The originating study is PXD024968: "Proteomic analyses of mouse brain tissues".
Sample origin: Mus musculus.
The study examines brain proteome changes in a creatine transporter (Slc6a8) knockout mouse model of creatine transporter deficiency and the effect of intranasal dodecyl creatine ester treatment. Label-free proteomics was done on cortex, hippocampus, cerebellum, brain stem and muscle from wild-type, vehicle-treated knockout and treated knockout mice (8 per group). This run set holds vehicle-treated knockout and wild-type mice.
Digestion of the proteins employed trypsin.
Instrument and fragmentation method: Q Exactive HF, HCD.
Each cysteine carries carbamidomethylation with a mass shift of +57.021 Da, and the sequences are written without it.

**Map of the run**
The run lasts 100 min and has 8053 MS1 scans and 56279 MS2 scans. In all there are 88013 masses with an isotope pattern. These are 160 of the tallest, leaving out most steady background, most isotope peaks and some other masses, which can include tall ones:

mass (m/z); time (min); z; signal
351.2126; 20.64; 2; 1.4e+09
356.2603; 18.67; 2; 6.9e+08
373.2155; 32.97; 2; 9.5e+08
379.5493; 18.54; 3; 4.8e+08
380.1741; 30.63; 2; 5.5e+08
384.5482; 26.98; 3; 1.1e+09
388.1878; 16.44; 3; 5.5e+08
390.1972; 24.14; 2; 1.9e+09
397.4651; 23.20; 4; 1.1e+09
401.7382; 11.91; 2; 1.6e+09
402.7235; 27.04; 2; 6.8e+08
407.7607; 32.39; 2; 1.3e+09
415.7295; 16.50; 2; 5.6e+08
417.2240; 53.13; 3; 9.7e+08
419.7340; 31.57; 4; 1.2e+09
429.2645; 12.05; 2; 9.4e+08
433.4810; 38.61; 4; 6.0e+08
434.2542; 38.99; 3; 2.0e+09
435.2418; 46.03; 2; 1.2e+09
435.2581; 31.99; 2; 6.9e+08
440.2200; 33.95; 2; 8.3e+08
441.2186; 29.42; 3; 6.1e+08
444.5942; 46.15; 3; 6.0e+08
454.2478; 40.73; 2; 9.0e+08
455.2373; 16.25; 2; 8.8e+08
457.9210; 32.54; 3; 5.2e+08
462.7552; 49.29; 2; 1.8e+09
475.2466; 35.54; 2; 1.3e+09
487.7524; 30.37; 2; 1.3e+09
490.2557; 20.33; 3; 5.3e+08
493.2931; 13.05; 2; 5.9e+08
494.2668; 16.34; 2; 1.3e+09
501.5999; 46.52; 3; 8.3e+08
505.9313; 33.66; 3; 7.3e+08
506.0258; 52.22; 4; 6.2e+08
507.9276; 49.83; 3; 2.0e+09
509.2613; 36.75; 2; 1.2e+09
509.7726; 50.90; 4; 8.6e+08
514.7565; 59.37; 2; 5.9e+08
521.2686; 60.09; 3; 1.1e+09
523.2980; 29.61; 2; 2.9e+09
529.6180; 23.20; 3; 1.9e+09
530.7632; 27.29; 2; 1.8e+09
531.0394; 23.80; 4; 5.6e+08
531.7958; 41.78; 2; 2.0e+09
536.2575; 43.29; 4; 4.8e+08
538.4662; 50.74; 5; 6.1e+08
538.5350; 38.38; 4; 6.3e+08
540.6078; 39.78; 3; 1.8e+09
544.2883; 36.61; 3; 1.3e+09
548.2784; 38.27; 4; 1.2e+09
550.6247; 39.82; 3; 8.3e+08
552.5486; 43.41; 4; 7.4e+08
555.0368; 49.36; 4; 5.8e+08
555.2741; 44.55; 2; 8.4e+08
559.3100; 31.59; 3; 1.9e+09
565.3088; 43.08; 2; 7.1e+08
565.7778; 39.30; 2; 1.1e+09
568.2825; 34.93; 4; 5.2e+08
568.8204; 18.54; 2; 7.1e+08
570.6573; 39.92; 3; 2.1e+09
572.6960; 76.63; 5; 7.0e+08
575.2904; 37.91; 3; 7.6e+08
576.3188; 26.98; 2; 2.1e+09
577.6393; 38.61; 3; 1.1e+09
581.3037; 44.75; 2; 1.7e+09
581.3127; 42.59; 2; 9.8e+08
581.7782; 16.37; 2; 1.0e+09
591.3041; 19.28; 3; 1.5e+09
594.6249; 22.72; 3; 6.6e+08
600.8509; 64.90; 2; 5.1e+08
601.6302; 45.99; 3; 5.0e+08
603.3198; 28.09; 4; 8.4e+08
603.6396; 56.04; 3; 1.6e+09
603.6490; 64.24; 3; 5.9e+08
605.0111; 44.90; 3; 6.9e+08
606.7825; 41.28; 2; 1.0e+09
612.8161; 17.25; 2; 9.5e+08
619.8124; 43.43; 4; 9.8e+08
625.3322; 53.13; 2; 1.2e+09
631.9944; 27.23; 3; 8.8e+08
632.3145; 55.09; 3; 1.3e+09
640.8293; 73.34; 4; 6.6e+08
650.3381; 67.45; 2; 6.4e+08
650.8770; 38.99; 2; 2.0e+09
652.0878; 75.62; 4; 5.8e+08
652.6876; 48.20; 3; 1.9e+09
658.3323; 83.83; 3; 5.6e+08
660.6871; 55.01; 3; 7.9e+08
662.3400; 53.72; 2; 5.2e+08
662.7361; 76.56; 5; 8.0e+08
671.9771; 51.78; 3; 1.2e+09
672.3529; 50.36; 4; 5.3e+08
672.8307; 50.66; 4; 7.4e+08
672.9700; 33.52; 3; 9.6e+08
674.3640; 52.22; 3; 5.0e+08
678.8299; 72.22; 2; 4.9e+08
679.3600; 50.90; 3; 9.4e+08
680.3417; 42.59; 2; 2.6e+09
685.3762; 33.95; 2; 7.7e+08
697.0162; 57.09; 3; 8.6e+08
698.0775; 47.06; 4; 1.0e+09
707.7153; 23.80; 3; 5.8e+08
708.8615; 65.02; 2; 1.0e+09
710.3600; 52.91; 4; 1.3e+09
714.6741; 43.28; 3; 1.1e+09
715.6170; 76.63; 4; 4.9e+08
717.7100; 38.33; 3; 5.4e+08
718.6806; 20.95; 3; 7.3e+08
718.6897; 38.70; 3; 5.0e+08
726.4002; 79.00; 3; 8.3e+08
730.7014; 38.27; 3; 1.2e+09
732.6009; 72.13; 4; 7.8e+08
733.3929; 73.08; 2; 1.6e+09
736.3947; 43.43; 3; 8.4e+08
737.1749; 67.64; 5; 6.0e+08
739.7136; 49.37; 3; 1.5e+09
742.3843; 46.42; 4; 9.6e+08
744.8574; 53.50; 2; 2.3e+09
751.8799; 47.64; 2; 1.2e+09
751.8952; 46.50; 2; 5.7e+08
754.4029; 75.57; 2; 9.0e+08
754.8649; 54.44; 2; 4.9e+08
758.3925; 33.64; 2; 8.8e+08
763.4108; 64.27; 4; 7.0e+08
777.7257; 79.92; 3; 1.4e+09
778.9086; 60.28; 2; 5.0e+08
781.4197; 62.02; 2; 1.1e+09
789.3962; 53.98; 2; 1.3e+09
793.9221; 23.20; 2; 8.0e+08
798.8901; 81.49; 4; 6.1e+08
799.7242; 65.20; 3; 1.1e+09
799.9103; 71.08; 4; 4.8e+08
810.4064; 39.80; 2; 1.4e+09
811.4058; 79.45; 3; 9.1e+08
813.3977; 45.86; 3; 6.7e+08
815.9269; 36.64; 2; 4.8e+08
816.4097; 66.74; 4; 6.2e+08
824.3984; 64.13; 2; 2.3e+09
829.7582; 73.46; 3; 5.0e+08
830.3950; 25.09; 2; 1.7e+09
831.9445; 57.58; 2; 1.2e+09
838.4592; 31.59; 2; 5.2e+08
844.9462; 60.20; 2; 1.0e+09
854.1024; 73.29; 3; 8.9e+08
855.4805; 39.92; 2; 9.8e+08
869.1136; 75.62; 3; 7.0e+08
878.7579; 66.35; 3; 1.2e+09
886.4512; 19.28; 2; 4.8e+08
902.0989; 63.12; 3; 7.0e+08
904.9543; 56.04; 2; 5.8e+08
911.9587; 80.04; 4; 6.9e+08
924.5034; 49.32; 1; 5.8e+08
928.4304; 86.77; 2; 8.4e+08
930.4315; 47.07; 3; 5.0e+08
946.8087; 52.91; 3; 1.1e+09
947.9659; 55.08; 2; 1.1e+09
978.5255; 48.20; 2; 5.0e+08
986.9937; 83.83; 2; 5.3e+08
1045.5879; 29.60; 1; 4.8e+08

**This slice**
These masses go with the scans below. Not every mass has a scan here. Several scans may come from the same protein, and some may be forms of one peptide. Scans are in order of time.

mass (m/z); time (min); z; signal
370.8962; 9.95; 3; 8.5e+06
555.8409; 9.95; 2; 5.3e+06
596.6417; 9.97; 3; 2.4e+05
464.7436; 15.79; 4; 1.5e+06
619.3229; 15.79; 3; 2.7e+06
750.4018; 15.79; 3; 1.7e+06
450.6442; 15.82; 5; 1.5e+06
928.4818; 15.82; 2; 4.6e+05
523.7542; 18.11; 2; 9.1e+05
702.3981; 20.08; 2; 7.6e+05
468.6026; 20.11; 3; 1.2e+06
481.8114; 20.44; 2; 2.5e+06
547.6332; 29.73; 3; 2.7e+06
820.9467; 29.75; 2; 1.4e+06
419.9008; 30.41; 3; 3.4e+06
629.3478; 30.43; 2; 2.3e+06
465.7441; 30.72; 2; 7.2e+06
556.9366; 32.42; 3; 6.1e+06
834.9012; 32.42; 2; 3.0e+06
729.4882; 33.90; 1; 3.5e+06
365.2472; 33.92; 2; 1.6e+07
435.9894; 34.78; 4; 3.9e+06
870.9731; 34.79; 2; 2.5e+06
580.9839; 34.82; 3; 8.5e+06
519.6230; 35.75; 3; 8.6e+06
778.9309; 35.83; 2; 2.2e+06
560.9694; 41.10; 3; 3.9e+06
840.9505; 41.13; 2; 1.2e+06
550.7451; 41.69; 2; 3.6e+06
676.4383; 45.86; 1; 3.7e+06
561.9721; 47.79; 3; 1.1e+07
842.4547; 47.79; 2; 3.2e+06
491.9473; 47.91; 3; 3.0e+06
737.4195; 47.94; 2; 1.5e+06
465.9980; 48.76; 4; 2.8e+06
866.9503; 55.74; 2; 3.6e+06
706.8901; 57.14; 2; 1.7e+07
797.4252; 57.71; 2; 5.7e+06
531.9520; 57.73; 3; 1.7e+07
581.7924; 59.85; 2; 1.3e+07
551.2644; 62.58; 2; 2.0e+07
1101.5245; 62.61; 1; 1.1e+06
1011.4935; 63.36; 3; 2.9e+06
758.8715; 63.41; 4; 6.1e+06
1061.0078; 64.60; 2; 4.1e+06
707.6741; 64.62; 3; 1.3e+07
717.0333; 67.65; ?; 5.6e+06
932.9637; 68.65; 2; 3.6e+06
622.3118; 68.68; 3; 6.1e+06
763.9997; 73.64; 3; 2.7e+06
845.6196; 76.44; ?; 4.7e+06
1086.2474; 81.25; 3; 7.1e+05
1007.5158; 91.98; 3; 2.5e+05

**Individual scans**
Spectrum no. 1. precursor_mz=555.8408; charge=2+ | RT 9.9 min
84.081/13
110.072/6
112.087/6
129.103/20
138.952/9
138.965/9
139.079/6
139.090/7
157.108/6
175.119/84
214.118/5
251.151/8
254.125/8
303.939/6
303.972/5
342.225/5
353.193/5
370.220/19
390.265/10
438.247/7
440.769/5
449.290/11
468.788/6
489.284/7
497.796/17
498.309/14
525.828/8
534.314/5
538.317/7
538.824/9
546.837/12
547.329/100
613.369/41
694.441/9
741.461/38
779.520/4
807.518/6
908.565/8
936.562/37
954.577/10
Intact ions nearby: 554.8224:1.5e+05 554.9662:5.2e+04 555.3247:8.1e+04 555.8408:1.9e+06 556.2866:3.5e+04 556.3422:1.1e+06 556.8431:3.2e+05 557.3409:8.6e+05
Peptide: VNRKPVIER (confidence 99%)
Protein: Titin (Ttn, A2ASS6)
Interpreted peaks: immonium K-NH3 = 84.081, immonium R-NH3 = 112.087, y1-H2O = 157.108, y1 = 175.119, b2 = 214.118, a3 = 342.225, b3-NH3 = 353.193, b3 = 370.220, y7-NH3++ = 440.769, y7++ = 449.290, b8++ = 468.788, y8-NH3++ = 497.796, b4 = 498.309, p-H2O++ = 546.837, p-NH3++ = 547.329, y5 = 613.369, b6 = 694.441, y6 = 741.461, a7 = 779.520, b7 = 807.518, a8 = 908.565, b8 = 936.562

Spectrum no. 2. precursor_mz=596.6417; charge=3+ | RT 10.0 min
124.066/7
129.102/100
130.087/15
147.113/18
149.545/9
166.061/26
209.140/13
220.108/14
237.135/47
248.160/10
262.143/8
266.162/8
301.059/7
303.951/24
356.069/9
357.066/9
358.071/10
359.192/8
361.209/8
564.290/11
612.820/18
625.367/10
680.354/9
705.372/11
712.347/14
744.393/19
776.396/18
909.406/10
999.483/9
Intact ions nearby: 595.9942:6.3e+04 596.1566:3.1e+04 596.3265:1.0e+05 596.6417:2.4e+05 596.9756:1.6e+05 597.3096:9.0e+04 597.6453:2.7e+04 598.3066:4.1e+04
Peptide: VHKGSIKETHYM[Oxidation]VDK (confidence 90%)
Protein: Titin (Ttn, A2ASS6)
Interpreted peaks: y1-H2O = 129.102, y1-NH3 = 130.087, y1 = 147.113, a2 = 209.140, b2 = 237.135, y2 = 262.143, internal KET = 359.192, y3 = 361.209, y12++ = 712.347, y13-CH4SO++ = 744.393, y13++ = 776.396, y7 = 909.406

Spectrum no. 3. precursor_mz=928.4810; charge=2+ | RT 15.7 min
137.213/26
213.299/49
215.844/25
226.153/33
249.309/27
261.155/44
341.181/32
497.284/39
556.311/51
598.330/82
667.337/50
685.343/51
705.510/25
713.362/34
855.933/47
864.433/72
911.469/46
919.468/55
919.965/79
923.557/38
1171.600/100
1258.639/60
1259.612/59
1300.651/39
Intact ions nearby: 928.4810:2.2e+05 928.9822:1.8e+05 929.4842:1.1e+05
Peptide: KPDSKEPVVYDTHVNK (confidence 99%)
Protein: Titin (Ttn, A2ASS6)
Interpreted peaks: b2 = 226.153, y2 = 261.155, b3 = 341.181, y4 = 497.284, b5 = 556.311, y5 = 598.330, b6-H2O = 667.337, b6 = 685.343, y6 = 713.362, y15-NH3++ = 855.933, y15++ = 864.433, p-H2O++ = 919.468, p-NH3++ = 919.965, y10 = 1171.600, b11 = 1258.639, y11 = 1300.651

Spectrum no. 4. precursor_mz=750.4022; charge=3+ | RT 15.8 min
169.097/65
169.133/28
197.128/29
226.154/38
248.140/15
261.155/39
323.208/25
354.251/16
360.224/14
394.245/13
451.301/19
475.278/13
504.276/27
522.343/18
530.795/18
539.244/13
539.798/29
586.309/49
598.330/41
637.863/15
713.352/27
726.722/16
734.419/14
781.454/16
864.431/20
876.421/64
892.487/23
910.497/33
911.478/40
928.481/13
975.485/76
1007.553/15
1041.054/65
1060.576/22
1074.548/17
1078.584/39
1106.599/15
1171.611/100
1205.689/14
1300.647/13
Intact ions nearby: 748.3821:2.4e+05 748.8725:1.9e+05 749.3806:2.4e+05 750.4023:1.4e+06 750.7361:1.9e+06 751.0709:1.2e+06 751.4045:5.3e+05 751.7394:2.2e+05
Compared with scan 3, the neutral mass is about 393.24 Da heavier. The peaks in common include that scan's y2, y5, y6, y10, y11 and y15++. Moved by the same mass: that scan's b3 to 734.419 (b7 here), b6 to 1078.584 (b10 here).
Peptide: APPKKPDSKEPVVYDTHVNK (confidence 99%)
Protein: Titin (Ttn, A2ASS6)
Interpreted peaks: b2 = 169.097, internal PV-CO = 169.133, internal PV = 197.128, internal PK = 226.154, b3-H2O = 248.140, y2 = 261.155, internal PPK = 323.208, internal PKK = 354.251, y3 = 360.224, b4 = 394.245, internal PPKK = 451.301, b9++ = 475.278, b5 = 522.343, b10-H2O++ = 530.795, b10++ = 539.798, y10++ = 586.309, y5 = 598.330, b12++ = 637.863, y6 = 713.352, y19+++ = 726.722, b7 = 734.419, y15++ = 864.431, y7 = 876.421, y16++ = 928.481, y8 = 975.485, y18++ = 1041.054, b10-H2O = 1060.576, y9 = 1074.548, b10 = 1078.584, y10 = 1171.611, y11 = 1300.647

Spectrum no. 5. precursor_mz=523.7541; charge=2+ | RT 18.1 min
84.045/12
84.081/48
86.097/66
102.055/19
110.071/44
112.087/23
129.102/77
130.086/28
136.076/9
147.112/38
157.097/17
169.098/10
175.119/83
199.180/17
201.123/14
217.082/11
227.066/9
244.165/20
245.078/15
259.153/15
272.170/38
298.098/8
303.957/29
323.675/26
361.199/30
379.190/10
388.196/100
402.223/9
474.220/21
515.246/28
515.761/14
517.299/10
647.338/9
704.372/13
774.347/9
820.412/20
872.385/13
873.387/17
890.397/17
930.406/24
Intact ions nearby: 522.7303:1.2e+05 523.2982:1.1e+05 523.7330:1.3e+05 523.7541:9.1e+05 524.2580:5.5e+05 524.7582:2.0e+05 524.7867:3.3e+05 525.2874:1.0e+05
Peptide: VGDEEWRR (confidence 98%)
Protein: Titin (Ttn, A2ASS6)
Interpreted peaks: immonium E-H2O = 84.045, immonium E = 102.055, immonium R-NH3 = 112.087, a2 = 129.102, b2 = 157.097, y1 = 175.119, internal DE-CO = 217.082, internal DE-H2O = 227.066, internal DE = 245.078, y4++ = 323.675, y5-H2O++ = 379.190, y5++ = 388.196, y7++ = 474.220, y3 = 517.299, b7 = 872.385, y6-NH3 = 873.387, y7-NH3 = 930.406

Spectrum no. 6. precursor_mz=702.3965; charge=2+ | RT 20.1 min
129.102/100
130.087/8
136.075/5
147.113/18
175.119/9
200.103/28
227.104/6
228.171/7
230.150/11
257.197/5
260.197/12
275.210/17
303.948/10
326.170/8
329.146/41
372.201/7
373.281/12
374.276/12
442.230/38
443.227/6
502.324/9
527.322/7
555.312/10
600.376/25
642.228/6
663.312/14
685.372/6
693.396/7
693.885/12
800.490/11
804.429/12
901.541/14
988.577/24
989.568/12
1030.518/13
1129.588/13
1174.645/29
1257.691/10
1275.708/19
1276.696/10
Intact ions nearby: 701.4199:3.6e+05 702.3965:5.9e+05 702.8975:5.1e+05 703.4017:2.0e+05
Peptide: KTWSTVTPEVKK (confidence 99%)
Protein: Titin (Ttn, A2ASS6)
Interpreted peaks: y1-H2O = 129.102, y1-NH3 = 130.087, y1 = 147.113, internal PE = 227.104, internal VK = 228.171, b2 = 230.150, y2-H2O = 257.197, y2 = 275.210, internal PEV = 326.170, y3 = 374.276, b8-H2O++ = 442.230, y5 = 600.376, b6-H2O = 685.372, p-H2O++ = 693.396, p-NH3++ = 693.885, y7 = 800.490, b7 = 804.429, y8 = 901.541, y9 = 988.577, b9 = 1030.518, b10 = 1129.588, y10 = 1174.645, b11 = 1257.691, y11 = 1275.708

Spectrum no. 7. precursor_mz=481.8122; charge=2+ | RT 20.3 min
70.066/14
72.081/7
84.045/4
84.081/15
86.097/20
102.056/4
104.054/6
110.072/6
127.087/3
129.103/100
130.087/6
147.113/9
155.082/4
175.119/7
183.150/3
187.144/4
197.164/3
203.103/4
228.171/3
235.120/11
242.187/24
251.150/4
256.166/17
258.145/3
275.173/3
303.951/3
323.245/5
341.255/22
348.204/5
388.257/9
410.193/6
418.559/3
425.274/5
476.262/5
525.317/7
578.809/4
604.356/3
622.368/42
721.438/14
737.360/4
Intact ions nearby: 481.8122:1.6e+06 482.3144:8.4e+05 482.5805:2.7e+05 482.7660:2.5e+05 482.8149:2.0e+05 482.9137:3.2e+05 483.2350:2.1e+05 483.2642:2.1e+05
Peptide: LKVPHLQK (confidence 99%)
Protein: Titin (Ttn, A2ASS6)
Interpreted peaks: immonium P = 70.066, immonium V = 72.081, immonium Q-NH3 = 84.045, immonium K-NH3 = 84.081, immonium L/I = 86.097, immonium H = 110.072, y1-H2O = 129.103, y1-NH3 = 130.087, y1 = 147.113, internal KV = 228.171, internal PH = 235.120, b2 = 242.187, internal HL = 251.150, y2-NH3 = 258.145, y2 = 275.173, b3-H2O = 323.245, b3 = 341.255, internal PHL = 348.204, y3 = 388.257, y7++ = 425.274, internal PHLQ = 476.262, y4 = 525.317, y5 = 622.368, y6 = 721.438

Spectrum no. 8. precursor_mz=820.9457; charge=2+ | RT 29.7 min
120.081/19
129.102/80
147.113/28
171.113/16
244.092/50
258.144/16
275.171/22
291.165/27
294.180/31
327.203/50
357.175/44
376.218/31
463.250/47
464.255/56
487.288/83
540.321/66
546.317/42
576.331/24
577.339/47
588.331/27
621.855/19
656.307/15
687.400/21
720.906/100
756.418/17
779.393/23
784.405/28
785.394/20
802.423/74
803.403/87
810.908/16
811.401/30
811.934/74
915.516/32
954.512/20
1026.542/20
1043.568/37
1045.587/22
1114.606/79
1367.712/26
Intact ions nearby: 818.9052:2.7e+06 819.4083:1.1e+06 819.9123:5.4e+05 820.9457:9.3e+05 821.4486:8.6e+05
Peptide: EAPTKAQIDVTPVGSK (confidence 99%)
Protein: Titin (Ttn, A2ASS6)
Interpreted peaks: y1-H2O = 129.102, y1 = 147.113, y3 = 291.165, internal PTK = 327.203, internal QID = 357.175, y5 = 487.288, y6 = 588.331, y12++ = 621.855, y7 = 687.400, y14++ = 720.906, y15++ = 756.418, y8-H2O = 784.405, y8-NH3 = 785.394, y8 = 802.423, p-H2O++ = 811.934, y9 = 915.516, y10-NH3 = 1026.542, y10 = 1043.568, y11 = 1114.606

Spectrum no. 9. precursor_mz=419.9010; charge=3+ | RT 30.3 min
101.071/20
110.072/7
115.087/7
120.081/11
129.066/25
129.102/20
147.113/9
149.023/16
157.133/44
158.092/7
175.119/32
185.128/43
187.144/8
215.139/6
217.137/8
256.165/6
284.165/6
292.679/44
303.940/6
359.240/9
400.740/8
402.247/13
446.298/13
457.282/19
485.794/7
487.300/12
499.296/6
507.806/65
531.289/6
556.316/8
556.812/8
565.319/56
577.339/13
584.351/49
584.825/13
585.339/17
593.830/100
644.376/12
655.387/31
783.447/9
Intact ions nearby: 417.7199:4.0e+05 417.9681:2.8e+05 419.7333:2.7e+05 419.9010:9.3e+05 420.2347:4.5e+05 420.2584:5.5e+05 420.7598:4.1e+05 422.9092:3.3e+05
Peptide: AGDTIRLEAGVR (confidence 99%)
Protein: Titin (Ttn, A2ASS6)
Interpreted peaks: a2 = 101.071, b2 = 129.066, y1-NH3 = 158.092, y1 = 175.119, internal TI-CO = 187.144, internal TI = 215.139, y7++ = 400.740, y4 = 402.247, y8++ = 457.282, y9-NH3++ = 499.296, y9++ = 507.806, y5 = 531.289, y10-H2O++ = 556.316, y10-NH3++ = 556.812, y10++ = 565.319, y11-H2O++ = 584.825, y11++ = 593.830, y6 = 644.376, y7-NH3 = 783.447

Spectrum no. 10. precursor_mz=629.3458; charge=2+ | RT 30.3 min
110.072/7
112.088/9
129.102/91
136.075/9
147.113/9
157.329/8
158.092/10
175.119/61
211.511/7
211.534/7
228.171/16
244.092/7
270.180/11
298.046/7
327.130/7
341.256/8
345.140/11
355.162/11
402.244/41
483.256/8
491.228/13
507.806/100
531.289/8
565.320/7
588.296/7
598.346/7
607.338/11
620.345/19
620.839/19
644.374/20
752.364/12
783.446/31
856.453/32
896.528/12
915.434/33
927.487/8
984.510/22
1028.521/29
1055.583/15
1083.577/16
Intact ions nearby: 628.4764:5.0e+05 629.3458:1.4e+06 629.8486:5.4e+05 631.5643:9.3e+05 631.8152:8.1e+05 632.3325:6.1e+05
The same neutral mass as scan 9, at another charge and at about the same time. Recurring here: scan 9's y1, y4, y5, y6, y9++ and y10++.
Peptide: AGDTIRLEAGVR (confidence 90%)
Protein: Titin (Ttn, A2ASS6)
Interpreted peaks: immonium R-NH3 = 112.088, y1-NH3 = 158.092, y1 = 175.119, b3 = 244.092, b4-H2O = 327.130, b4 = 345.140, y4 = 402.244, y9++ = 507.806, y5 = 531.289, y10++ = 565.320, p-H2O++ = 620.345, p-NH3++ = 620.839, y6 = 644.374, y7-NH3 = 783.446, b8 = 856.453, y8-NH3 = 896.528, b9 = 927.487, b10 = 984.510, a11 = 1055.583, b11 = 1083.577
Looks chimeric with: VKIYTFNQSR/2 at m/z 628.34, with b2 = 228.171, b3 = 341.256, y6 = 752.364, y7 = 915.434, y8 = 1028.521

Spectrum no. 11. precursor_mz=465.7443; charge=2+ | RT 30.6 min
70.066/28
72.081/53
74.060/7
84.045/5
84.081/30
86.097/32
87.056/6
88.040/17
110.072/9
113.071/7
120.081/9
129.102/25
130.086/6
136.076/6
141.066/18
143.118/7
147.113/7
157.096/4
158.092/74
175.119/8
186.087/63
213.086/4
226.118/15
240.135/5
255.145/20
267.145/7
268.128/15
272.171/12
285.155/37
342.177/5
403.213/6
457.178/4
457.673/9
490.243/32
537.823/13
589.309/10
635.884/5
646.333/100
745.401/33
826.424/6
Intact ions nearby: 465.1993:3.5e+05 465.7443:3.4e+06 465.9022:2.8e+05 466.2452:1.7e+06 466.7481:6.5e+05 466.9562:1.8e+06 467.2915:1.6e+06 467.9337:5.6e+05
Peptide: NAVGVSMPR (confidence 99%)
Protein: Titin (Ttn, A2ASS6)
Interpreted peaks: immonium P = 70.066, immonium V = 72.081, a1 = 87.056, internal VG-CO = 129.102, internal VG = 157.096, a2 = 158.092, y1 = 175.119, b2 = 186.087, y2-NH3 = 255.145, b3-H2O = 267.145, b3-NH3 = 268.128, y2 = 272.171, b3 = 285.155, b4 = 342.177, y3 = 403.213, y4 = 490.243, y5 = 589.309, y6 = 646.333, y7 = 745.401

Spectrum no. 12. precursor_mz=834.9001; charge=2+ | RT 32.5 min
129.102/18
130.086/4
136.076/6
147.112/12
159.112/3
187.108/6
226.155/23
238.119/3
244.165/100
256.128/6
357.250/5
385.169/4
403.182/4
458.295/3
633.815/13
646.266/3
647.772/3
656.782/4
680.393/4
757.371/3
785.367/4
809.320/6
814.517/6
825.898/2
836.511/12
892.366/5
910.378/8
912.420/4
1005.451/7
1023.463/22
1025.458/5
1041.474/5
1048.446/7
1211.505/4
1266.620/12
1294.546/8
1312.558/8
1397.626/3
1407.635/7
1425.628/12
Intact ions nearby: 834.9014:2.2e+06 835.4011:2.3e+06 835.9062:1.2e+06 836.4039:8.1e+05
Peptide: VSSEPKECMYTIPK (confidence 99%)
Protein: Titin (Ttn, A2ASS6)
Interpreted peaks: y1-H2O = 129.102, y1-NH3 = 130.086, immonium Y = 136.076, y1 = 147.112, a2 = 159.112, b2 = 187.108, y2-H2O = 226.155, y2 = 244.165, b3-H2O = 256.128, y3 = 357.250, b4-H2O = 385.169, b4 = 403.182, y4 = 458.295, y10++ = 633.815, internal PKECM = 646.266, b11-H2O++ = 647.772, b11++ = 656.782, b7 = 757.371, y13++ = 785.367, p-H2O++ = 825.898, y7 = 912.420, y8-H2O = 1023.463, y8 = 1041.474, b9 = 1048.446, b10 = 1211.505, y10 = 1266.620, b11-H2O = 1294.546, b11 = 1312.558, b12-H2O = 1407.635, b12 = 1425.628

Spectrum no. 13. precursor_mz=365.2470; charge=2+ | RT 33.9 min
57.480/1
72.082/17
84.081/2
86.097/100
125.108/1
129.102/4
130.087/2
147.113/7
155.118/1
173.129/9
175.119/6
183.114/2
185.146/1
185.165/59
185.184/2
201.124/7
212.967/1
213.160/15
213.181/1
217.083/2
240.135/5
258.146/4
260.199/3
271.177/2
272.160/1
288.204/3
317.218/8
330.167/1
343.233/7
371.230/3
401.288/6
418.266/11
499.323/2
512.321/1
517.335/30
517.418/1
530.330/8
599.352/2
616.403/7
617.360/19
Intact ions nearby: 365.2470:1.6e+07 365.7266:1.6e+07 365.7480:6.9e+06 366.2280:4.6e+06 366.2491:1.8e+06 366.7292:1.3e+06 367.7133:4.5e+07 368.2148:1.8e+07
Peptide: LVVTGLK (confidence 95%)
Protein: Titin (Ttn, A2ASS6)
Interpreted peaks: immonium V = 72.082, immonium K-NH3 = 84.081, immonium L/I = 86.097, y1-H2O = 129.102, y1-NH3 = 130.087, y1 = 147.113, a2 = 185.165, y4-NH3++ = 201.124, b2 = 213.160, internal VTG-H2O = 240.135, internal VTG = 258.146, y2 = 260.199, internal TGL = 272.160, y3 = 317.218, internal VTGL = 371.230, y4 = 418.266, y5-H2O = 499.323, y5 = 517.335, y6 = 616.403

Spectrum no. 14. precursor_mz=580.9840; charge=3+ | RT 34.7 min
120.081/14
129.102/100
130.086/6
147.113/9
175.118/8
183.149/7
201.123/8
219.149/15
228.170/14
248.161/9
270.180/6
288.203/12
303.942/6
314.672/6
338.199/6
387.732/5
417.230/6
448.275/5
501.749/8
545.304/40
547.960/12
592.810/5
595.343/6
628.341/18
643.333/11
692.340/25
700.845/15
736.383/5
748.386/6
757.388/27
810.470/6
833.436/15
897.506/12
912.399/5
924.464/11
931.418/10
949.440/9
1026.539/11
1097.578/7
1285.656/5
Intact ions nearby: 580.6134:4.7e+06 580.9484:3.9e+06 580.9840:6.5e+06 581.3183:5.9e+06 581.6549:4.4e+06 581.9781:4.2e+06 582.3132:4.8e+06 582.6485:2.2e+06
Peptide: VKIDTSAESSKFSLTK (confidence 99%)
Protein: Titin (Ttn, A2ASS6)
Interpreted peaks: immonium F = 120.081, y1-H2O = 129.102, y1-NH3 = 130.086, y1 = 147.113, b2 = 228.170, y2 = 248.161, y4 = 448.275, y15+++ = 547.960, y11++ = 592.810, y5 = 595.343, y12++ = 643.333, y13-NH3++ = 692.340, y13++ = 700.845, y14-H2O++ = 748.386, y14++ = 757.388, y7 = 810.470, y8 = 897.506, y9 = 1026.539, y10 = 1097.578, y12 = 1285.656

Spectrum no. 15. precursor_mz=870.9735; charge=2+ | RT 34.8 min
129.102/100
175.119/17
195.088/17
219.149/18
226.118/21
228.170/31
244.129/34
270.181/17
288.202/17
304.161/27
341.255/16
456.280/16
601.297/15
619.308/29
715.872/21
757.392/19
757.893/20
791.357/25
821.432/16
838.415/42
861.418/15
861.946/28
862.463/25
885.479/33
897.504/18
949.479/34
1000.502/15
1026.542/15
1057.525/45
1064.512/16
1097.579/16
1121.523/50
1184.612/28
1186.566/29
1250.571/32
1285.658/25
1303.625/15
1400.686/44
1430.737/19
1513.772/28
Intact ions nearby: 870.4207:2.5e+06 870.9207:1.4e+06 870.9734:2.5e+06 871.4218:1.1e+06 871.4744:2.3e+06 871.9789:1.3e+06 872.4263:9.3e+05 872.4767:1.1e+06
Same neutral mass as scan 14, in a different charge state and at about the same time. The peaks in common include scan 14's b2, y8, y9, y10, y12 and y14++.
Peptide: VKIDTSAESSKFSLTK (confidence 99%)
Protein: Titin (Ttn, A2ASS6)
Interpreted peaks: y1-H2O = 129.102, b2 = 228.170, b3 = 341.255, b4 = 456.280, y14++ = 757.392, y14++ M+1 = 757.893, y15++ = 821.432, p-NH3++ = 862.463, y8 = 897.504, b10-H2O = 1000.502, y9 = 1026.542, y10 = 1097.579, y11 = 1184.612, y12 = 1285.658, y13 = 1400.686, y14 = 1513.772

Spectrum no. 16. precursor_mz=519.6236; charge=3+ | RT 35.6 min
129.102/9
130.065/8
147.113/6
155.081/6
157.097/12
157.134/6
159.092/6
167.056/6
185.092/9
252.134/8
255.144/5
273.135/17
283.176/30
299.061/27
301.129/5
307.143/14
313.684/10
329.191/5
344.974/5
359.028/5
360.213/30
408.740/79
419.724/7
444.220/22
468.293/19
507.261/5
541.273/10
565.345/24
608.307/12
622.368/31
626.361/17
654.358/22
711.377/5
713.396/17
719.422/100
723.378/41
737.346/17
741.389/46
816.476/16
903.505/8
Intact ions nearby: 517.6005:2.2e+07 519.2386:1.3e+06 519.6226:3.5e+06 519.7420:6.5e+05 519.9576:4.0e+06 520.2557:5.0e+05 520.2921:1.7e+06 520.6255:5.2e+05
Peptide: TARDPISPPGPPVPR (confidence 99%)
Protein: Titin (Ttn, A2ASS6)
Interpreted peaks: b2-H2O = 155.081, internal SP-CO = 157.097, internal SP = 185.092, internal PPG = 252.134, y2-NH3 = 255.144, y5++ = 283.176, b3 = 329.191, y7++ = 360.213, y8++ = 408.740, b8++ = 419.724, b4 = 444.220, y4 = 468.293, b5 = 541.273, y5 = 565.345, y6 = 622.368, a6 = 626.361, b6 = 654.358, a7 = 713.396, y7 = 719.422, b7-H2O = 723.378, b7 = 741.389, y8 = 816.476, y9 = 903.505

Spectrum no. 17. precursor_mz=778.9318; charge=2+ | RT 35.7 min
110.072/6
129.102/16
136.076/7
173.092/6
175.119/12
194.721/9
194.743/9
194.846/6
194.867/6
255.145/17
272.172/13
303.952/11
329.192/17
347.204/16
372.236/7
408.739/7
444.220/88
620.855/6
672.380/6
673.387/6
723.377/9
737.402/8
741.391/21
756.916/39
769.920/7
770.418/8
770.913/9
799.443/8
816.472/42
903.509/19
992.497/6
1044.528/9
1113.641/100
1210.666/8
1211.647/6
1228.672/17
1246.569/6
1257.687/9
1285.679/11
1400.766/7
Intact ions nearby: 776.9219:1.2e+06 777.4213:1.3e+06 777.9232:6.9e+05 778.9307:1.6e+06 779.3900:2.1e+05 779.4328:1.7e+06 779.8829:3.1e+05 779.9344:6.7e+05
The same neutral mass as scan 16, at another charge and at about the same time. Recurring here: that scan's b3, b4, b7, y8, y8++ and y9.
Peptide: TARDPISPPGPPVPR (confidence 99%)
Protein: Titin (Ttn, A2ASS6)
Interpreted peaks: b2 = 173.092, y1 = 175.119, y2-NH3 = 255.145, y2 = 272.172, b3 = 329.192, y8++ = 408.739, b4 = 444.220, b7-H2O = 723.377, b7 = 741.391, p-H2O++ = 769.920, p-NH3++ = 770.418, p-NH3++ M+1 = 770.913, y8-NH3 = 799.443, y8 = 816.472, y9 = 903.509, y11 = 1113.641, y12-H2O = 1210.666, y12-NH3 = 1211.647, y12 = 1228.672, a13 = 1257.687, b13 = 1285.679

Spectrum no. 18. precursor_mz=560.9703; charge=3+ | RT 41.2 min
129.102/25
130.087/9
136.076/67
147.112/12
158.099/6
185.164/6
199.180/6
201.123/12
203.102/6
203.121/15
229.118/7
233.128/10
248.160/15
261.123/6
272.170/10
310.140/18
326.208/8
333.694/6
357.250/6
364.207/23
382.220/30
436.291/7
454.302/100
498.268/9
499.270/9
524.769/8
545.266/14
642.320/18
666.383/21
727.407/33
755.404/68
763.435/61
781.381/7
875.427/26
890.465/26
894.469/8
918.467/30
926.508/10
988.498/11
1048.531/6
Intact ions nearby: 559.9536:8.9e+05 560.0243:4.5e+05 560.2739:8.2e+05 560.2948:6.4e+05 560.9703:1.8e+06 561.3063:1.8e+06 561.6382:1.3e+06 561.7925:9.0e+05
Peptide: TTARDPIYPPDPPIK (confidence 99%)
Protein: Titin (Ttn, A2ASS6)
Interpreted peaks: y1-H2O = 129.102, y1-NH3 = 130.087, immonium Y = 136.076, y1 = 147.112, b2 = 203.102, internal YP-CO = 233.128, internal YP = 261.123, internal PPD = 310.140, y6++ = 333.694, y3 = 357.250, y7++ = 382.220, y4-H2O = 436.291, y4 = 454.302, b5 = 545.266, b6 = 642.320, y6 = 666.383, a7 = 727.407, b7 = 755.404, y7 = 763.435, b8 = 918.467

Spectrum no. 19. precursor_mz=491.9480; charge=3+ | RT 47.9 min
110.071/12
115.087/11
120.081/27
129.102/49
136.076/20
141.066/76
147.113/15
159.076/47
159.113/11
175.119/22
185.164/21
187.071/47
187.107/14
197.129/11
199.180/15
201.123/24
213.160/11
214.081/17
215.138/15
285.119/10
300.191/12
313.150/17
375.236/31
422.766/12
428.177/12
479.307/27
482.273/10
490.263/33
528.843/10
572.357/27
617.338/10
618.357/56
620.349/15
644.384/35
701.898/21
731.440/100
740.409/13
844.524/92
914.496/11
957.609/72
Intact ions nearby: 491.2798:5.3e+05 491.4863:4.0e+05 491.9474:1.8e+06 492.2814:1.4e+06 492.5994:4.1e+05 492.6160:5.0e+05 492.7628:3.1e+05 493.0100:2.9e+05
Peptide: ADGSSVLIIKDVTR (confidence 99%)
Protein: Titin (Ttn, A2ASS6)
Interpreted peaks: a2 = 159.076, internal SV-CO = 159.113, y1 = 175.119, internal VL-CO = 185.164, b2 = 187.071, internal SV = 187.107, internal VT = 201.123, internal VL = 213.160, internal SVL = 300.191, y3 = 375.236, y7++ = 422.766, y8++ = 479.307, y4 = 490.263, y9++ = 528.843, y10++ = 572.357, y5 = 618.357, y12++ = 644.384, y13++ = 701.898, y6 = 731.440, y7 = 844.524, y8 = 957.609

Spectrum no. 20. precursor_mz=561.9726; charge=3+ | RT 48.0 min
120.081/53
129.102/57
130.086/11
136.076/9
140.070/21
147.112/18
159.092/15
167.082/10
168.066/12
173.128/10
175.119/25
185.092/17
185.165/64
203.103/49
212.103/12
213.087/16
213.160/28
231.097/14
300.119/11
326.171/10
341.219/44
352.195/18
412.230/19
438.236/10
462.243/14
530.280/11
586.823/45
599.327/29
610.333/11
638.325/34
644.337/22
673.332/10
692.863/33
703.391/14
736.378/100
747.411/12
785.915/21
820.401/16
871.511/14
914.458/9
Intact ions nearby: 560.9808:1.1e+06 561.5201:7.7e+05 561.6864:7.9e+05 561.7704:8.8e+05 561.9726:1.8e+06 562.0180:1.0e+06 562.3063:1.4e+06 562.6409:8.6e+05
Peptide: IVSPDLQLDASVRDR (confidence 99%)
Protein: Titin (Ttn, A2ASS6)
Interpreted peaks: internal SP-H2O = 167.082, y1 = 175.119, internal SP = 185.092, a2 = 185.165, internal PD = 213.087, b2 = 213.160, internal SPD = 300.119, internal PDL = 326.171, y6++ = 352.195, y12+++ = 462.243, y9++ = 530.280, y10++ = 586.823, y11++ = 644.337, y12++ = 692.863, y6 = 703.391, y13++ = 736.378, y14++ = 785.915

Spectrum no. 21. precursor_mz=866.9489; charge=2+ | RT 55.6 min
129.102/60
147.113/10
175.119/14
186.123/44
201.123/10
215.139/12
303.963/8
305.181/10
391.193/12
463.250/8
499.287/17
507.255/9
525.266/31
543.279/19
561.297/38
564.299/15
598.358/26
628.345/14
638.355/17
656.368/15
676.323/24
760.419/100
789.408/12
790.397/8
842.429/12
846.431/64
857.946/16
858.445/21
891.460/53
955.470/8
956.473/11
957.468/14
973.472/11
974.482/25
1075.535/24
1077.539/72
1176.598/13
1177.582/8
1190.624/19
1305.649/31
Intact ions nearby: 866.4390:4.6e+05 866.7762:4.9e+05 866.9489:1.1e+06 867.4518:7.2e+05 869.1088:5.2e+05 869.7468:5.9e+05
Peptide: ELGKDIWMPVTSASAK (confidence 99%)
Protein: Titin (Ttn, A2ASS6)
Interpreted peaks: y1-H2O = 129.102, y1 = 147.113, internal GK = 186.123, y2-NH3 = 201.123, a2 = 215.139, y3 = 305.181, y5 = 463.250, b5-H2O = 525.266, b5 = 543.279, y6 = 564.299, b6-H2O = 638.355, b6 = 656.368, y8 = 760.419, p-H2O++ = 857.946, p-NH3++ = 858.445, y9 = 891.460, b8-H2O = 955.470, b8 = 973.472, y10 = 1077.539, y11 = 1190.624, y12 = 1305.649

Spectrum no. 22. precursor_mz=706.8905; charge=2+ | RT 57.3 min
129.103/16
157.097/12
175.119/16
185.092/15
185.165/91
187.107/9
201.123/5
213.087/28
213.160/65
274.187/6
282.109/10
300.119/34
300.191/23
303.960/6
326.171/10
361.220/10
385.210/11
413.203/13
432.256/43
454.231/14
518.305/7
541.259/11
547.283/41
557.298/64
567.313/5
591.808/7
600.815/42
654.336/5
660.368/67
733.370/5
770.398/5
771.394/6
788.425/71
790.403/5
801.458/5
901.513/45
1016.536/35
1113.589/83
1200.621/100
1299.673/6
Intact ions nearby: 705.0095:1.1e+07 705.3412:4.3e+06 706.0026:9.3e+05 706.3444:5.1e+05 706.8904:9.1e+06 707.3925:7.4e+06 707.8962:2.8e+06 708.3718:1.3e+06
Relative to scan 20, this peptide measures about 271.13 Da lighter. Shared peaks include scan 20's b2 and y1. Shifted by that mass, divided by the ion's charge: that scan's y6 to 432.256 (y4 here), y12++ to 557.298 (y10++ here), y13++ to 600.815 (y11++ here).
Peptide: IVSPDLQLDASVR (confidence 99%)
Protein: Titin (Ttn, A2ASS6)
Interpreted peaks: internal SP-CO = 157.097, y1 = 175.119, internal SP = 185.092, a2 = 185.165, internal VS = 187.107, internal PD = 213.087, b2 = 213.160, y2 = 274.187, internal SPD-H2O = 282.109, internal SPD = 300.119, b3 = 300.191, internal PDL = 326.171, y3 = 361.220, internal SPDL = 413.203, y4 = 432.256, internal PDLQ = 454.231, y5 = 547.283, y10++ = 557.298, internal PDLQL = 567.313, y11-H2O++ = 591.808, y11++ = 600.815, y6 = 660.368, y7-NH3 = 771.394, y7 = 788.425, y8 = 901.513, y9 = 1016.536, y10 = 1113.589, y11 = 1200.621

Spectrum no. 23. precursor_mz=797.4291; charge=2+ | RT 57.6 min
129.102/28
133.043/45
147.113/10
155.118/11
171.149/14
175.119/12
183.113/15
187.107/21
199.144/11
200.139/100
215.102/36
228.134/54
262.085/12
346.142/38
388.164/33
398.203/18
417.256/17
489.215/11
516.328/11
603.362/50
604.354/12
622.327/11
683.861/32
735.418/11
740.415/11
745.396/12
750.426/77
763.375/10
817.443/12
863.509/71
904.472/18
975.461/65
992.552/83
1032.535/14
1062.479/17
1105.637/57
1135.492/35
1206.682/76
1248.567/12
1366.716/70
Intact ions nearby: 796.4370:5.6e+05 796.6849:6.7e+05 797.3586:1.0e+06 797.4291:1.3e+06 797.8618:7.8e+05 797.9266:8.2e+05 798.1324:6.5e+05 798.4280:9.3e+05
Peptide: NLCTLELFSVNRK (confidence 90%)
Protein: Titin (Ttn, A2ASS6)
Interpreted peaks: y1-H2O = 129.102, immonium C(cam) = 133.043, y1 = 147.113, internal SV = 187.107, a2 = 200.139, b2 = 228.134, internal CT = 262.085, b3 = 388.164, y3 = 417.256, b4 = 489.215, y4 = 516.328, y5 = 603.362, y11++ = 683.861, y6 = 750.426, y7 = 863.509, y8 = 992.552, y9 = 1105.637, y10 = 1206.682, y11 = 1366.716

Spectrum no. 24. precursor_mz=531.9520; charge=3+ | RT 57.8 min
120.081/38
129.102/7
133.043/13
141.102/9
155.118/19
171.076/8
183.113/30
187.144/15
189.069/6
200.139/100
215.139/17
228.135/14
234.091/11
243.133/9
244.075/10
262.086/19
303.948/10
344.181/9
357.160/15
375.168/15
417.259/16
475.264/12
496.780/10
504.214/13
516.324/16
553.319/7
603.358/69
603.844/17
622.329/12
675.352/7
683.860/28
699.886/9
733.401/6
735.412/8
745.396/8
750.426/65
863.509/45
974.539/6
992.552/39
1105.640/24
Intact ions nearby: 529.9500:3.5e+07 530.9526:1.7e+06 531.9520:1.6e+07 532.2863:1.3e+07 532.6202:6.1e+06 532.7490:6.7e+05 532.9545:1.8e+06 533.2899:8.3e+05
Same neutral mass as scan 23, in a different charge state and at about the same time. Recurring here: scan 23's y3, y4, y5, y6, y7, y8, y9 and y11++.
Peptide: NLCTLELFSVNRK (confidence 99%)
Protein: Titin (Ttn, A2ASS6)
Interpreted peaks: immonium F = 120.081, y1-H2O = 129.102, immonium C(cam) = 133.043, internal TL-CO = 187.144, a2 = 200.139, internal TL = 215.139, b2 = 228.135, internal CT-CO = 234.091, internal LE = 243.133, internal CT-H2O = 244.075, internal CT = 262.086, internal TLE = 344.181, internal LCT-H2O = 357.160, internal LCT = 375.168, y3 = 417.259, y8++ = 496.780, internal CTLE = 504.214, y4 = 516.324, y9++ = 553.319, y5 = 603.358, y10++ = 603.844, y11-NH3++ = 675.352, y11++ = 683.860, y6-NH3 = 733.401, y6 = 750.426, y7 = 863.509, y8-H2O = 974.539, y8 = 992.552, y9 = 1105.640

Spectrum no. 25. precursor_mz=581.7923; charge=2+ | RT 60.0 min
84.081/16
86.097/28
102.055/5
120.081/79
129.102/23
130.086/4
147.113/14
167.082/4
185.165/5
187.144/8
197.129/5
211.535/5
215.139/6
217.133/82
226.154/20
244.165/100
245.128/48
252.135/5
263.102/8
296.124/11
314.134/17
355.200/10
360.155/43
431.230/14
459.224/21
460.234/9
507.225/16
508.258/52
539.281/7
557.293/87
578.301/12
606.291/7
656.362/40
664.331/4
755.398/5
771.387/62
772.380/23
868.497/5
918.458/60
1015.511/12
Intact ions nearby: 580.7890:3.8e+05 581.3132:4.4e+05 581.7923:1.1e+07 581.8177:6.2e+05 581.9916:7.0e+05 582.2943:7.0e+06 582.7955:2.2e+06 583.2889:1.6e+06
Peptide: FPFDVPSEPK (confidence 99%)
Protein: Titin (Ttn, A2ASS6)
Interpreted peaks: immonium K-NH3 = 84.081, immonium E = 102.055, immonium F = 120.081, y1-H2O = 129.102, y1-NH3 = 130.086, y1 = 147.113, internal VP = 197.129, a2 = 217.133, y2-H2O = 226.154, y2 = 244.165, b2 = 245.128, internal FD = 263.102, internal PSE-H2O = 296.124, internal PSE = 314.134, y3-H2O = 355.200, internal PFD = 360.155, internal PFDV = 459.224, b4 = 507.225, y9++ = 508.258, y5-H2O = 539.281, y5 = 557.293, a5 = 578.301, b5 = 606.291, y6 = 656.362, y7 = 771.387, y8 = 918.458, y9 = 1015.511

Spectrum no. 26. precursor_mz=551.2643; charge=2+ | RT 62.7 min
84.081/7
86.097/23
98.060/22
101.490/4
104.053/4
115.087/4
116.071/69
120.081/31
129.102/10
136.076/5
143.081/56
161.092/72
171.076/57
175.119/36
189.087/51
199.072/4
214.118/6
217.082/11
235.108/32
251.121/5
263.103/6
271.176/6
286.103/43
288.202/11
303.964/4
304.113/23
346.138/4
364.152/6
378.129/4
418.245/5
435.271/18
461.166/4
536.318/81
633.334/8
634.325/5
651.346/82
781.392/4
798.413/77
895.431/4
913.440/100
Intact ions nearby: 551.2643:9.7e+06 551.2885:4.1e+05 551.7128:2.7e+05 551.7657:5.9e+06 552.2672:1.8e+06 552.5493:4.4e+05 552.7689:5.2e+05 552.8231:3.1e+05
Peptide: STDFDTFLR (confidence 99%)
Protein: Titin (Ttn, A2ASS6)
Interpreted peaks: immonium L/I = 86.097, immonium F = 120.081, a2 = 161.092, b2-H2O = 171.076, y1 = 175.119, b2 = 189.087, internal TD-H2O = 199.072, internal TD = 217.082, internal DF-CO = 235.108, internal DF = 263.103, y2-NH3 = 271.176, b3-H2O = 286.103, y2 = 288.202, b3 = 304.113, internal TDF-H2O = 346.138, internal TDF = 364.152, internal DFD = 378.129, y3-NH3 = 418.245, y3 = 435.271, y4 = 536.318, y5-H2O = 633.334, y5-NH3 = 634.325, y5 = 651.346, y6-NH3 = 781.392, y6 = 798.413, y7-H2O = 895.431, y7 = 913.440

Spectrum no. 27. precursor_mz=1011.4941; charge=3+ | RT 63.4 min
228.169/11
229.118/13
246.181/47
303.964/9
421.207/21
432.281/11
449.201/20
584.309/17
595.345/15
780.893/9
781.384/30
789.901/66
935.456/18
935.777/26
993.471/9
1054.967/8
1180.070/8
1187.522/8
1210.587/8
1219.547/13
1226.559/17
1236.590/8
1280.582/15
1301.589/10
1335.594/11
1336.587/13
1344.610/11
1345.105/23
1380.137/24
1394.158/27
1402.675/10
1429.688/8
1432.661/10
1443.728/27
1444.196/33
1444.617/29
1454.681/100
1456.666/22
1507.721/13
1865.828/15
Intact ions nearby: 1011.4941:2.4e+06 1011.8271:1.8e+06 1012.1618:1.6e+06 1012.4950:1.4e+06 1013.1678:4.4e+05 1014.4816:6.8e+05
Peptide: IDGYIISYREEDQPADRWTEYSVVK (confidence 90%)
Protein: Titin (Ttn, A2ASS6)
Interpreted peaks: y2-H2O = 228.169, b2 = 229.118, y2 = 246.181, a4 = 421.207, y4 = 432.281, b4 = 449.201, y9++ = 584.309, y5 = 595.345, y13-H2O++ = 780.893, y13-NH3++ = 781.384, y13++ = 789.901, y23+++ = 935.456, b20++ = 1219.547, b22-H2O++ = 1335.594, b22++ = 1344.610, b22++ M+1 = 1345.105, b23++ = 1394.158, y23++ = 1402.675, b12 = 1454.681, b16 = 1865.828

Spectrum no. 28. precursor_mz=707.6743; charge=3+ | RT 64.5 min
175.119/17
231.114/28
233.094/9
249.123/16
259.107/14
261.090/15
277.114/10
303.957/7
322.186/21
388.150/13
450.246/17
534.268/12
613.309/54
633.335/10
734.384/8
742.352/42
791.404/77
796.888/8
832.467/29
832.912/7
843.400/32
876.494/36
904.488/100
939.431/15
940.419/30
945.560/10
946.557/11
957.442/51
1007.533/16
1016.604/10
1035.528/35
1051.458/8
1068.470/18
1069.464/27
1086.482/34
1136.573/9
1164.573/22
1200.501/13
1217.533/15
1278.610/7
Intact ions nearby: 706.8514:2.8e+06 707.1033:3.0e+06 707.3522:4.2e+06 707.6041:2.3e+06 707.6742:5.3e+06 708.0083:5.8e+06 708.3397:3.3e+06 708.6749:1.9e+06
Peptide: TRFEVTGLMENTEYQFR (confidence 99%)
Protein: Titin (Ttn, A2ASS6)
Interpreted peaks: y1 = 175.119, internal ME-CO = 233.094, internal ME = 261.090, y2 = 322.186, y3 = 450.246, b4 = 534.268, y4 = 613.309, b5 = 633.335, b6 = 734.384, y5 = 742.352, b7 = 791.404, y6 = 843.400, a8 = 876.494, b8 = 904.488, y7-H2O = 939.431, y7-NH3 = 940.419, y7 = 957.442, a9 = 1007.533, b9 = 1035.528, y8-H2O = 1068.470, y8-NH3 = 1069.464, y8 = 1086.482, a10 = 1136.573, b10 = 1164.573, y9-NH3 = 1200.501, y9 = 1217.533, b11 = 1278.610

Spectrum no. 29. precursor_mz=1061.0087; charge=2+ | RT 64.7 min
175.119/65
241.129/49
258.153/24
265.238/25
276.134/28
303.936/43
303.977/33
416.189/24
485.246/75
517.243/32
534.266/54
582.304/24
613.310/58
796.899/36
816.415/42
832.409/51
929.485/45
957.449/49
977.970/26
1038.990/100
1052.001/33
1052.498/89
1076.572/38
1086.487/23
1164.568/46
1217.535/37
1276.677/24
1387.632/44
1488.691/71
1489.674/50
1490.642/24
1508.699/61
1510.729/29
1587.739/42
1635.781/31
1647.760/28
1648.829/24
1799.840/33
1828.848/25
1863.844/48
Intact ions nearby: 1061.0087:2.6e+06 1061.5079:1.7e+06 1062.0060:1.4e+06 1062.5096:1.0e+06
Same neutral mass as scan 28, at another charge and at about the same time. The peaks in common include that scan's b4, b10, y1, y4, y7, y8 and y9.
Peptide: TRFEVTGLMENTEYQFR (confidence 99%)
Protein: Titin (Ttn, A2ASS6)
Interpreted peaks: y1 = 175.119, b2-NH3 = 241.129, b2 = 258.153, internal QF = 276.134, b4-NH3 = 517.243, b4 = 534.266, y4 = 613.310, y7 = 957.449, p-H2O++ = 1052.001, p-NH3++ = 1052.498, y8 = 1086.487, b10 = 1164.568, y9 = 1217.535, y11 = 1387.632, y12 = 1488.691, b13 = 1508.699, y13 = 1587.739, b15 = 1799.840, y15 = 1863.844

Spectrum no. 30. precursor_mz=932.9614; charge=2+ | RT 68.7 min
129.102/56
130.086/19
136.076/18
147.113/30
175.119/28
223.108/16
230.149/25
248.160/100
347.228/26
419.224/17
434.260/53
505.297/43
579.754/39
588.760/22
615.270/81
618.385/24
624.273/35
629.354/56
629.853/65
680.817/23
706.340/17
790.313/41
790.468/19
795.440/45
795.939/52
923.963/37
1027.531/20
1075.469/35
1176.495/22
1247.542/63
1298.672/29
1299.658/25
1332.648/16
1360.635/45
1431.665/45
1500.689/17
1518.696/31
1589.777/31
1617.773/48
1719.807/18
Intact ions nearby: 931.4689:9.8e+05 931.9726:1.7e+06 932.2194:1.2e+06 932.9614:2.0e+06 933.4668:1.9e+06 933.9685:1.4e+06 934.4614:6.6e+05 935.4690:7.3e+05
Peptide: CDVSRGDWVTALASVTK (confidence 99%)
Protein: Titin (Ttn, A2ASS6)
Interpreted peaks: y1-H2O = 129.102, y1-NH3 = 130.086, y1 = 147.113, y2-H2O = 230.149, y2 = 248.160, y3 = 347.228, y4 = 434.260, y5 = 505.297, b10-H2O++ = 579.754, b10++ = 588.760, b11-H2O++ = 615.270, y6 = 618.385, b11++ = 624.273, b12++ = 680.817, b7 = 790.313, y8 = 790.468, y15++ = 795.440, y15++ M+1 = 795.939, p-H2O++ = 923.963, b9 = 1075.469, b10 = 1176.495, b11 = 1247.542, b12 = 1360.635, b13 = 1431.665, b14-H2O = 1500.689, b14 = 1518.696, a15 = 1589.777, b15 = 1617.773

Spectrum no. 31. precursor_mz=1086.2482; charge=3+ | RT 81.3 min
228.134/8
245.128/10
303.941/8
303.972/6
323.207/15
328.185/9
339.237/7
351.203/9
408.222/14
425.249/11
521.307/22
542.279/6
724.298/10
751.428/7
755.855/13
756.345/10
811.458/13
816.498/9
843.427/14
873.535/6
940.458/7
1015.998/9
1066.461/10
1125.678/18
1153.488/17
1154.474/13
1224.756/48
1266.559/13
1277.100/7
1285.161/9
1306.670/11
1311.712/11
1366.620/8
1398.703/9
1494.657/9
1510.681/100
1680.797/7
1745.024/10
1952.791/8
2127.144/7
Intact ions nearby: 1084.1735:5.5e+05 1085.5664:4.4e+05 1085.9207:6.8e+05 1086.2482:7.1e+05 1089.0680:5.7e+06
Peptide: KKTIIVDVLDVPGPVGIPFLSDNLTNDSCK with an M+2 precursor (confidence 90%)
Protein: Titin (Ttn, A2ASS6)
Interpreted peaks: internal NL = 228.134, internal PF = 245.128, internal IVD = 328.185, internal VPGP = 351.203, internal PGPVG = 408.222, internal PGPVGI = 521.307, y6 = 724.298, y13++ = 755.855, b16++ = 816.498, y19++ = 1015.998, y9 = 1066.461, b10 = 1125.678, y10 = 1153.488, b11 = 1224.756, y11 = 1266.559, y13 = 1510.681, y15 = 1680.797, b17 = 1745.024

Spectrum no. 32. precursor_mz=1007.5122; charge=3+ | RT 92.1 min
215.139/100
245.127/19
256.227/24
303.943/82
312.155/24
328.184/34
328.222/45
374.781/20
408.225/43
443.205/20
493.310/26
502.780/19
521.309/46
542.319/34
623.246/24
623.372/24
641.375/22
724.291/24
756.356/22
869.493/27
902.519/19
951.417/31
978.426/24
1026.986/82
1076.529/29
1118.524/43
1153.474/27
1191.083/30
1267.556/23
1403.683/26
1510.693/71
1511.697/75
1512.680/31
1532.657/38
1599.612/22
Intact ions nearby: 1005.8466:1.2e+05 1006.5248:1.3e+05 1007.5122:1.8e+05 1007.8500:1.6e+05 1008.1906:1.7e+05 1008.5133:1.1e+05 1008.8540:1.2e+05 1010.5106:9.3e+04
Peptide: TIIVDVLDVPGPVGIPFLSDNLTNDSCK and a sodium ion in place of a proton (+21.982 Da), position not fixed by the fragments (confidence 40%)
Protein: Titin (Ttn, A2ASS6), if the peptide is right
Interpreted peaks: b2 = 215.139, internal PF = 245.127, internal DVP = 312.155, internal IVD = 328.184, b3 = 328.222, internal PGPVG = 408.225, internal PGPVGI = 521.309, b5 = 542.319, y5 = 623.246, b6-H2O = 623.372, b6 = 641.375, y6 = 724.291, b8 = 869.493, y8 = 951.417, y19++ = 1026.986, y20++ = 1076.529, y26++ = 1403.683, y13 = 1532.657

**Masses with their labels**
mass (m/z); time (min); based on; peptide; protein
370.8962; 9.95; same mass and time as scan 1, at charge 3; VNRKPVIER; Ttn
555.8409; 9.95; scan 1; VNRKPVIER; Ttn
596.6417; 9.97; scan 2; VHKGSIKETHYM[Oxidation]VDK; Ttn
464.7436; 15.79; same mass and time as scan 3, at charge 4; KPDSKEPVVYDTHVNK; Ttn
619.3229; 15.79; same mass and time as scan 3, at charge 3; KPDSKEPVVYDTHVNK; Ttn
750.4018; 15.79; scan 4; APPKKPDSKEPVVYDTHVNK; Ttn
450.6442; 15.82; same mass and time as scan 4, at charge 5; APPKKPDSKEPVVYDTHVNK; Ttn
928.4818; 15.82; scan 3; KPDSKEPVVYDTHVNK; Ttn
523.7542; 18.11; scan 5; VGDEEWRR; Ttn
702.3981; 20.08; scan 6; KTWSTVTPEVKK; Ttn
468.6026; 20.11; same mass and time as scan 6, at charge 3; KTWSTVTPEVKK; Ttn
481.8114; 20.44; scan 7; LKVPHLQK; Ttn
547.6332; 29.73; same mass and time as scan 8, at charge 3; EAPTKAQIDVTPVGSK; Ttn
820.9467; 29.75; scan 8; EAPTKAQIDVTPVGSK; Ttn
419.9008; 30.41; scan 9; AGDTIRLEAGVR; Ttn
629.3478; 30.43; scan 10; AGDTIRLEAGVR; Ttn
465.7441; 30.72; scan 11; NAVGVSMPR; Ttn
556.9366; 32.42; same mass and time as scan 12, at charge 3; VSSEPKECMYTIPK; Ttn
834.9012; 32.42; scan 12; VSSEPKECMYTIPK; Ttn
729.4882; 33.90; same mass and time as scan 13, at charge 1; LVVTGLK; Ttn
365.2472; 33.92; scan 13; LVVTGLK; Ttn
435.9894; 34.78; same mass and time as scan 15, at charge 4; VKIDTSAESSKFSLTK; Ttn
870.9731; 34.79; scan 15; VKIDTSAESSKFSLTK; Ttn
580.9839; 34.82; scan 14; VKIDTSAESSKFSLTK; Ttn
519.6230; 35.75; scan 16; TARDPISPPGPPVPR; Ttn
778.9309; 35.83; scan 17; TARDPISPPGPPVPR; Ttn
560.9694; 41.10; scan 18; TTARDPIYPPDPPIK; Ttn
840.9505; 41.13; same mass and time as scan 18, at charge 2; TTARDPIYPPDPPIK; Ttn
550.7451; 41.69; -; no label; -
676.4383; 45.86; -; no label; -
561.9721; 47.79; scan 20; IVSPDLQLDASVRDR; Ttn
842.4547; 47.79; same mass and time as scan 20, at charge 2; IVSPDLQLDASVRDR; Ttn
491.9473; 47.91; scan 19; ADGSSVLIIKDVTR; Ttn
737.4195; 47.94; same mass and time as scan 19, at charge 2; ADGSSVLIIKDVTR; Ttn
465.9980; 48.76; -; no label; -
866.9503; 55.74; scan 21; ELGKDIWMPVTSASAK; Ttn
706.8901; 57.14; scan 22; IVSPDLQLDASVR; Ttn
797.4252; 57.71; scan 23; NLCTLELFSVNRK; Ttn
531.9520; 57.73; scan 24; NLCTLELFSVNRK; Ttn
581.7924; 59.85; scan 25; FPFDVPSEPK; Ttn
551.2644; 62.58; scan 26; STDFDTFLR; Ttn
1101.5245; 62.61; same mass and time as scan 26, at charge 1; STDFDTFLR; Ttn
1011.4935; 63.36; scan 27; IDGYIISYREEDQPADRWTEYSVVK; Ttn
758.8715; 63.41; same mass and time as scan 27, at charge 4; IDGYIISYREEDQPADRWTEYSVVK; Ttn
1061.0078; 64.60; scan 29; TRFEVTGLMENTEYQFR; Ttn
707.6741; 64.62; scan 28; TRFEVTGLMENTEYQFR; Ttn
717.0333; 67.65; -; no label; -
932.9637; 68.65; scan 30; CDVSRGDWVTALASVTK; Ttn
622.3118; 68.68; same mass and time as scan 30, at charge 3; CDVSRGDWVTALASVTK; Ttn
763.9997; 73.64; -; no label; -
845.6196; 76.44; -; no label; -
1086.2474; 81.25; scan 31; KKTIIVDVLDVPGPVGIPFLSDNLTNDSCK with an M+2 precursor; Ttn
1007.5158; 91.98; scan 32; TIIVDVLDVPGPVGIPFLSDNLTNDSCK + a sodium ion in place of a proton (+21.982 Da) (site open) (only a guess); Ttn, if the peptide is right

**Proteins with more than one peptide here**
- Scans 1, 2, 3, 4, 5, 6, 7, 8, 9, 10, 11, 12, 13, 14, 15, 16, 17, 18, 19, 20, 21, 22, 23, 24, 25, 26, 27, 28, 29, 30 and 31: 26 peptides of Titin (Ttn, A2ASS6). These scans cover residues 16784-16798, 17792-17806, 17942-17961, 18056-18069, 18269-18275, 18308-18322, 18394-18423, 18742-18757, 18943-18950, 19047-19062, 19452-19459, 19939-19953, 20004-20015, 20039-20054, 20532-20543, 20619-20643, 20666-20674, 20739-20752, 20821-20837, 20876-20885, 21138-21150, 21326-21334, 21436-21452 and 21533-21541 of its 35213 residues. Scan 32 may belong here too.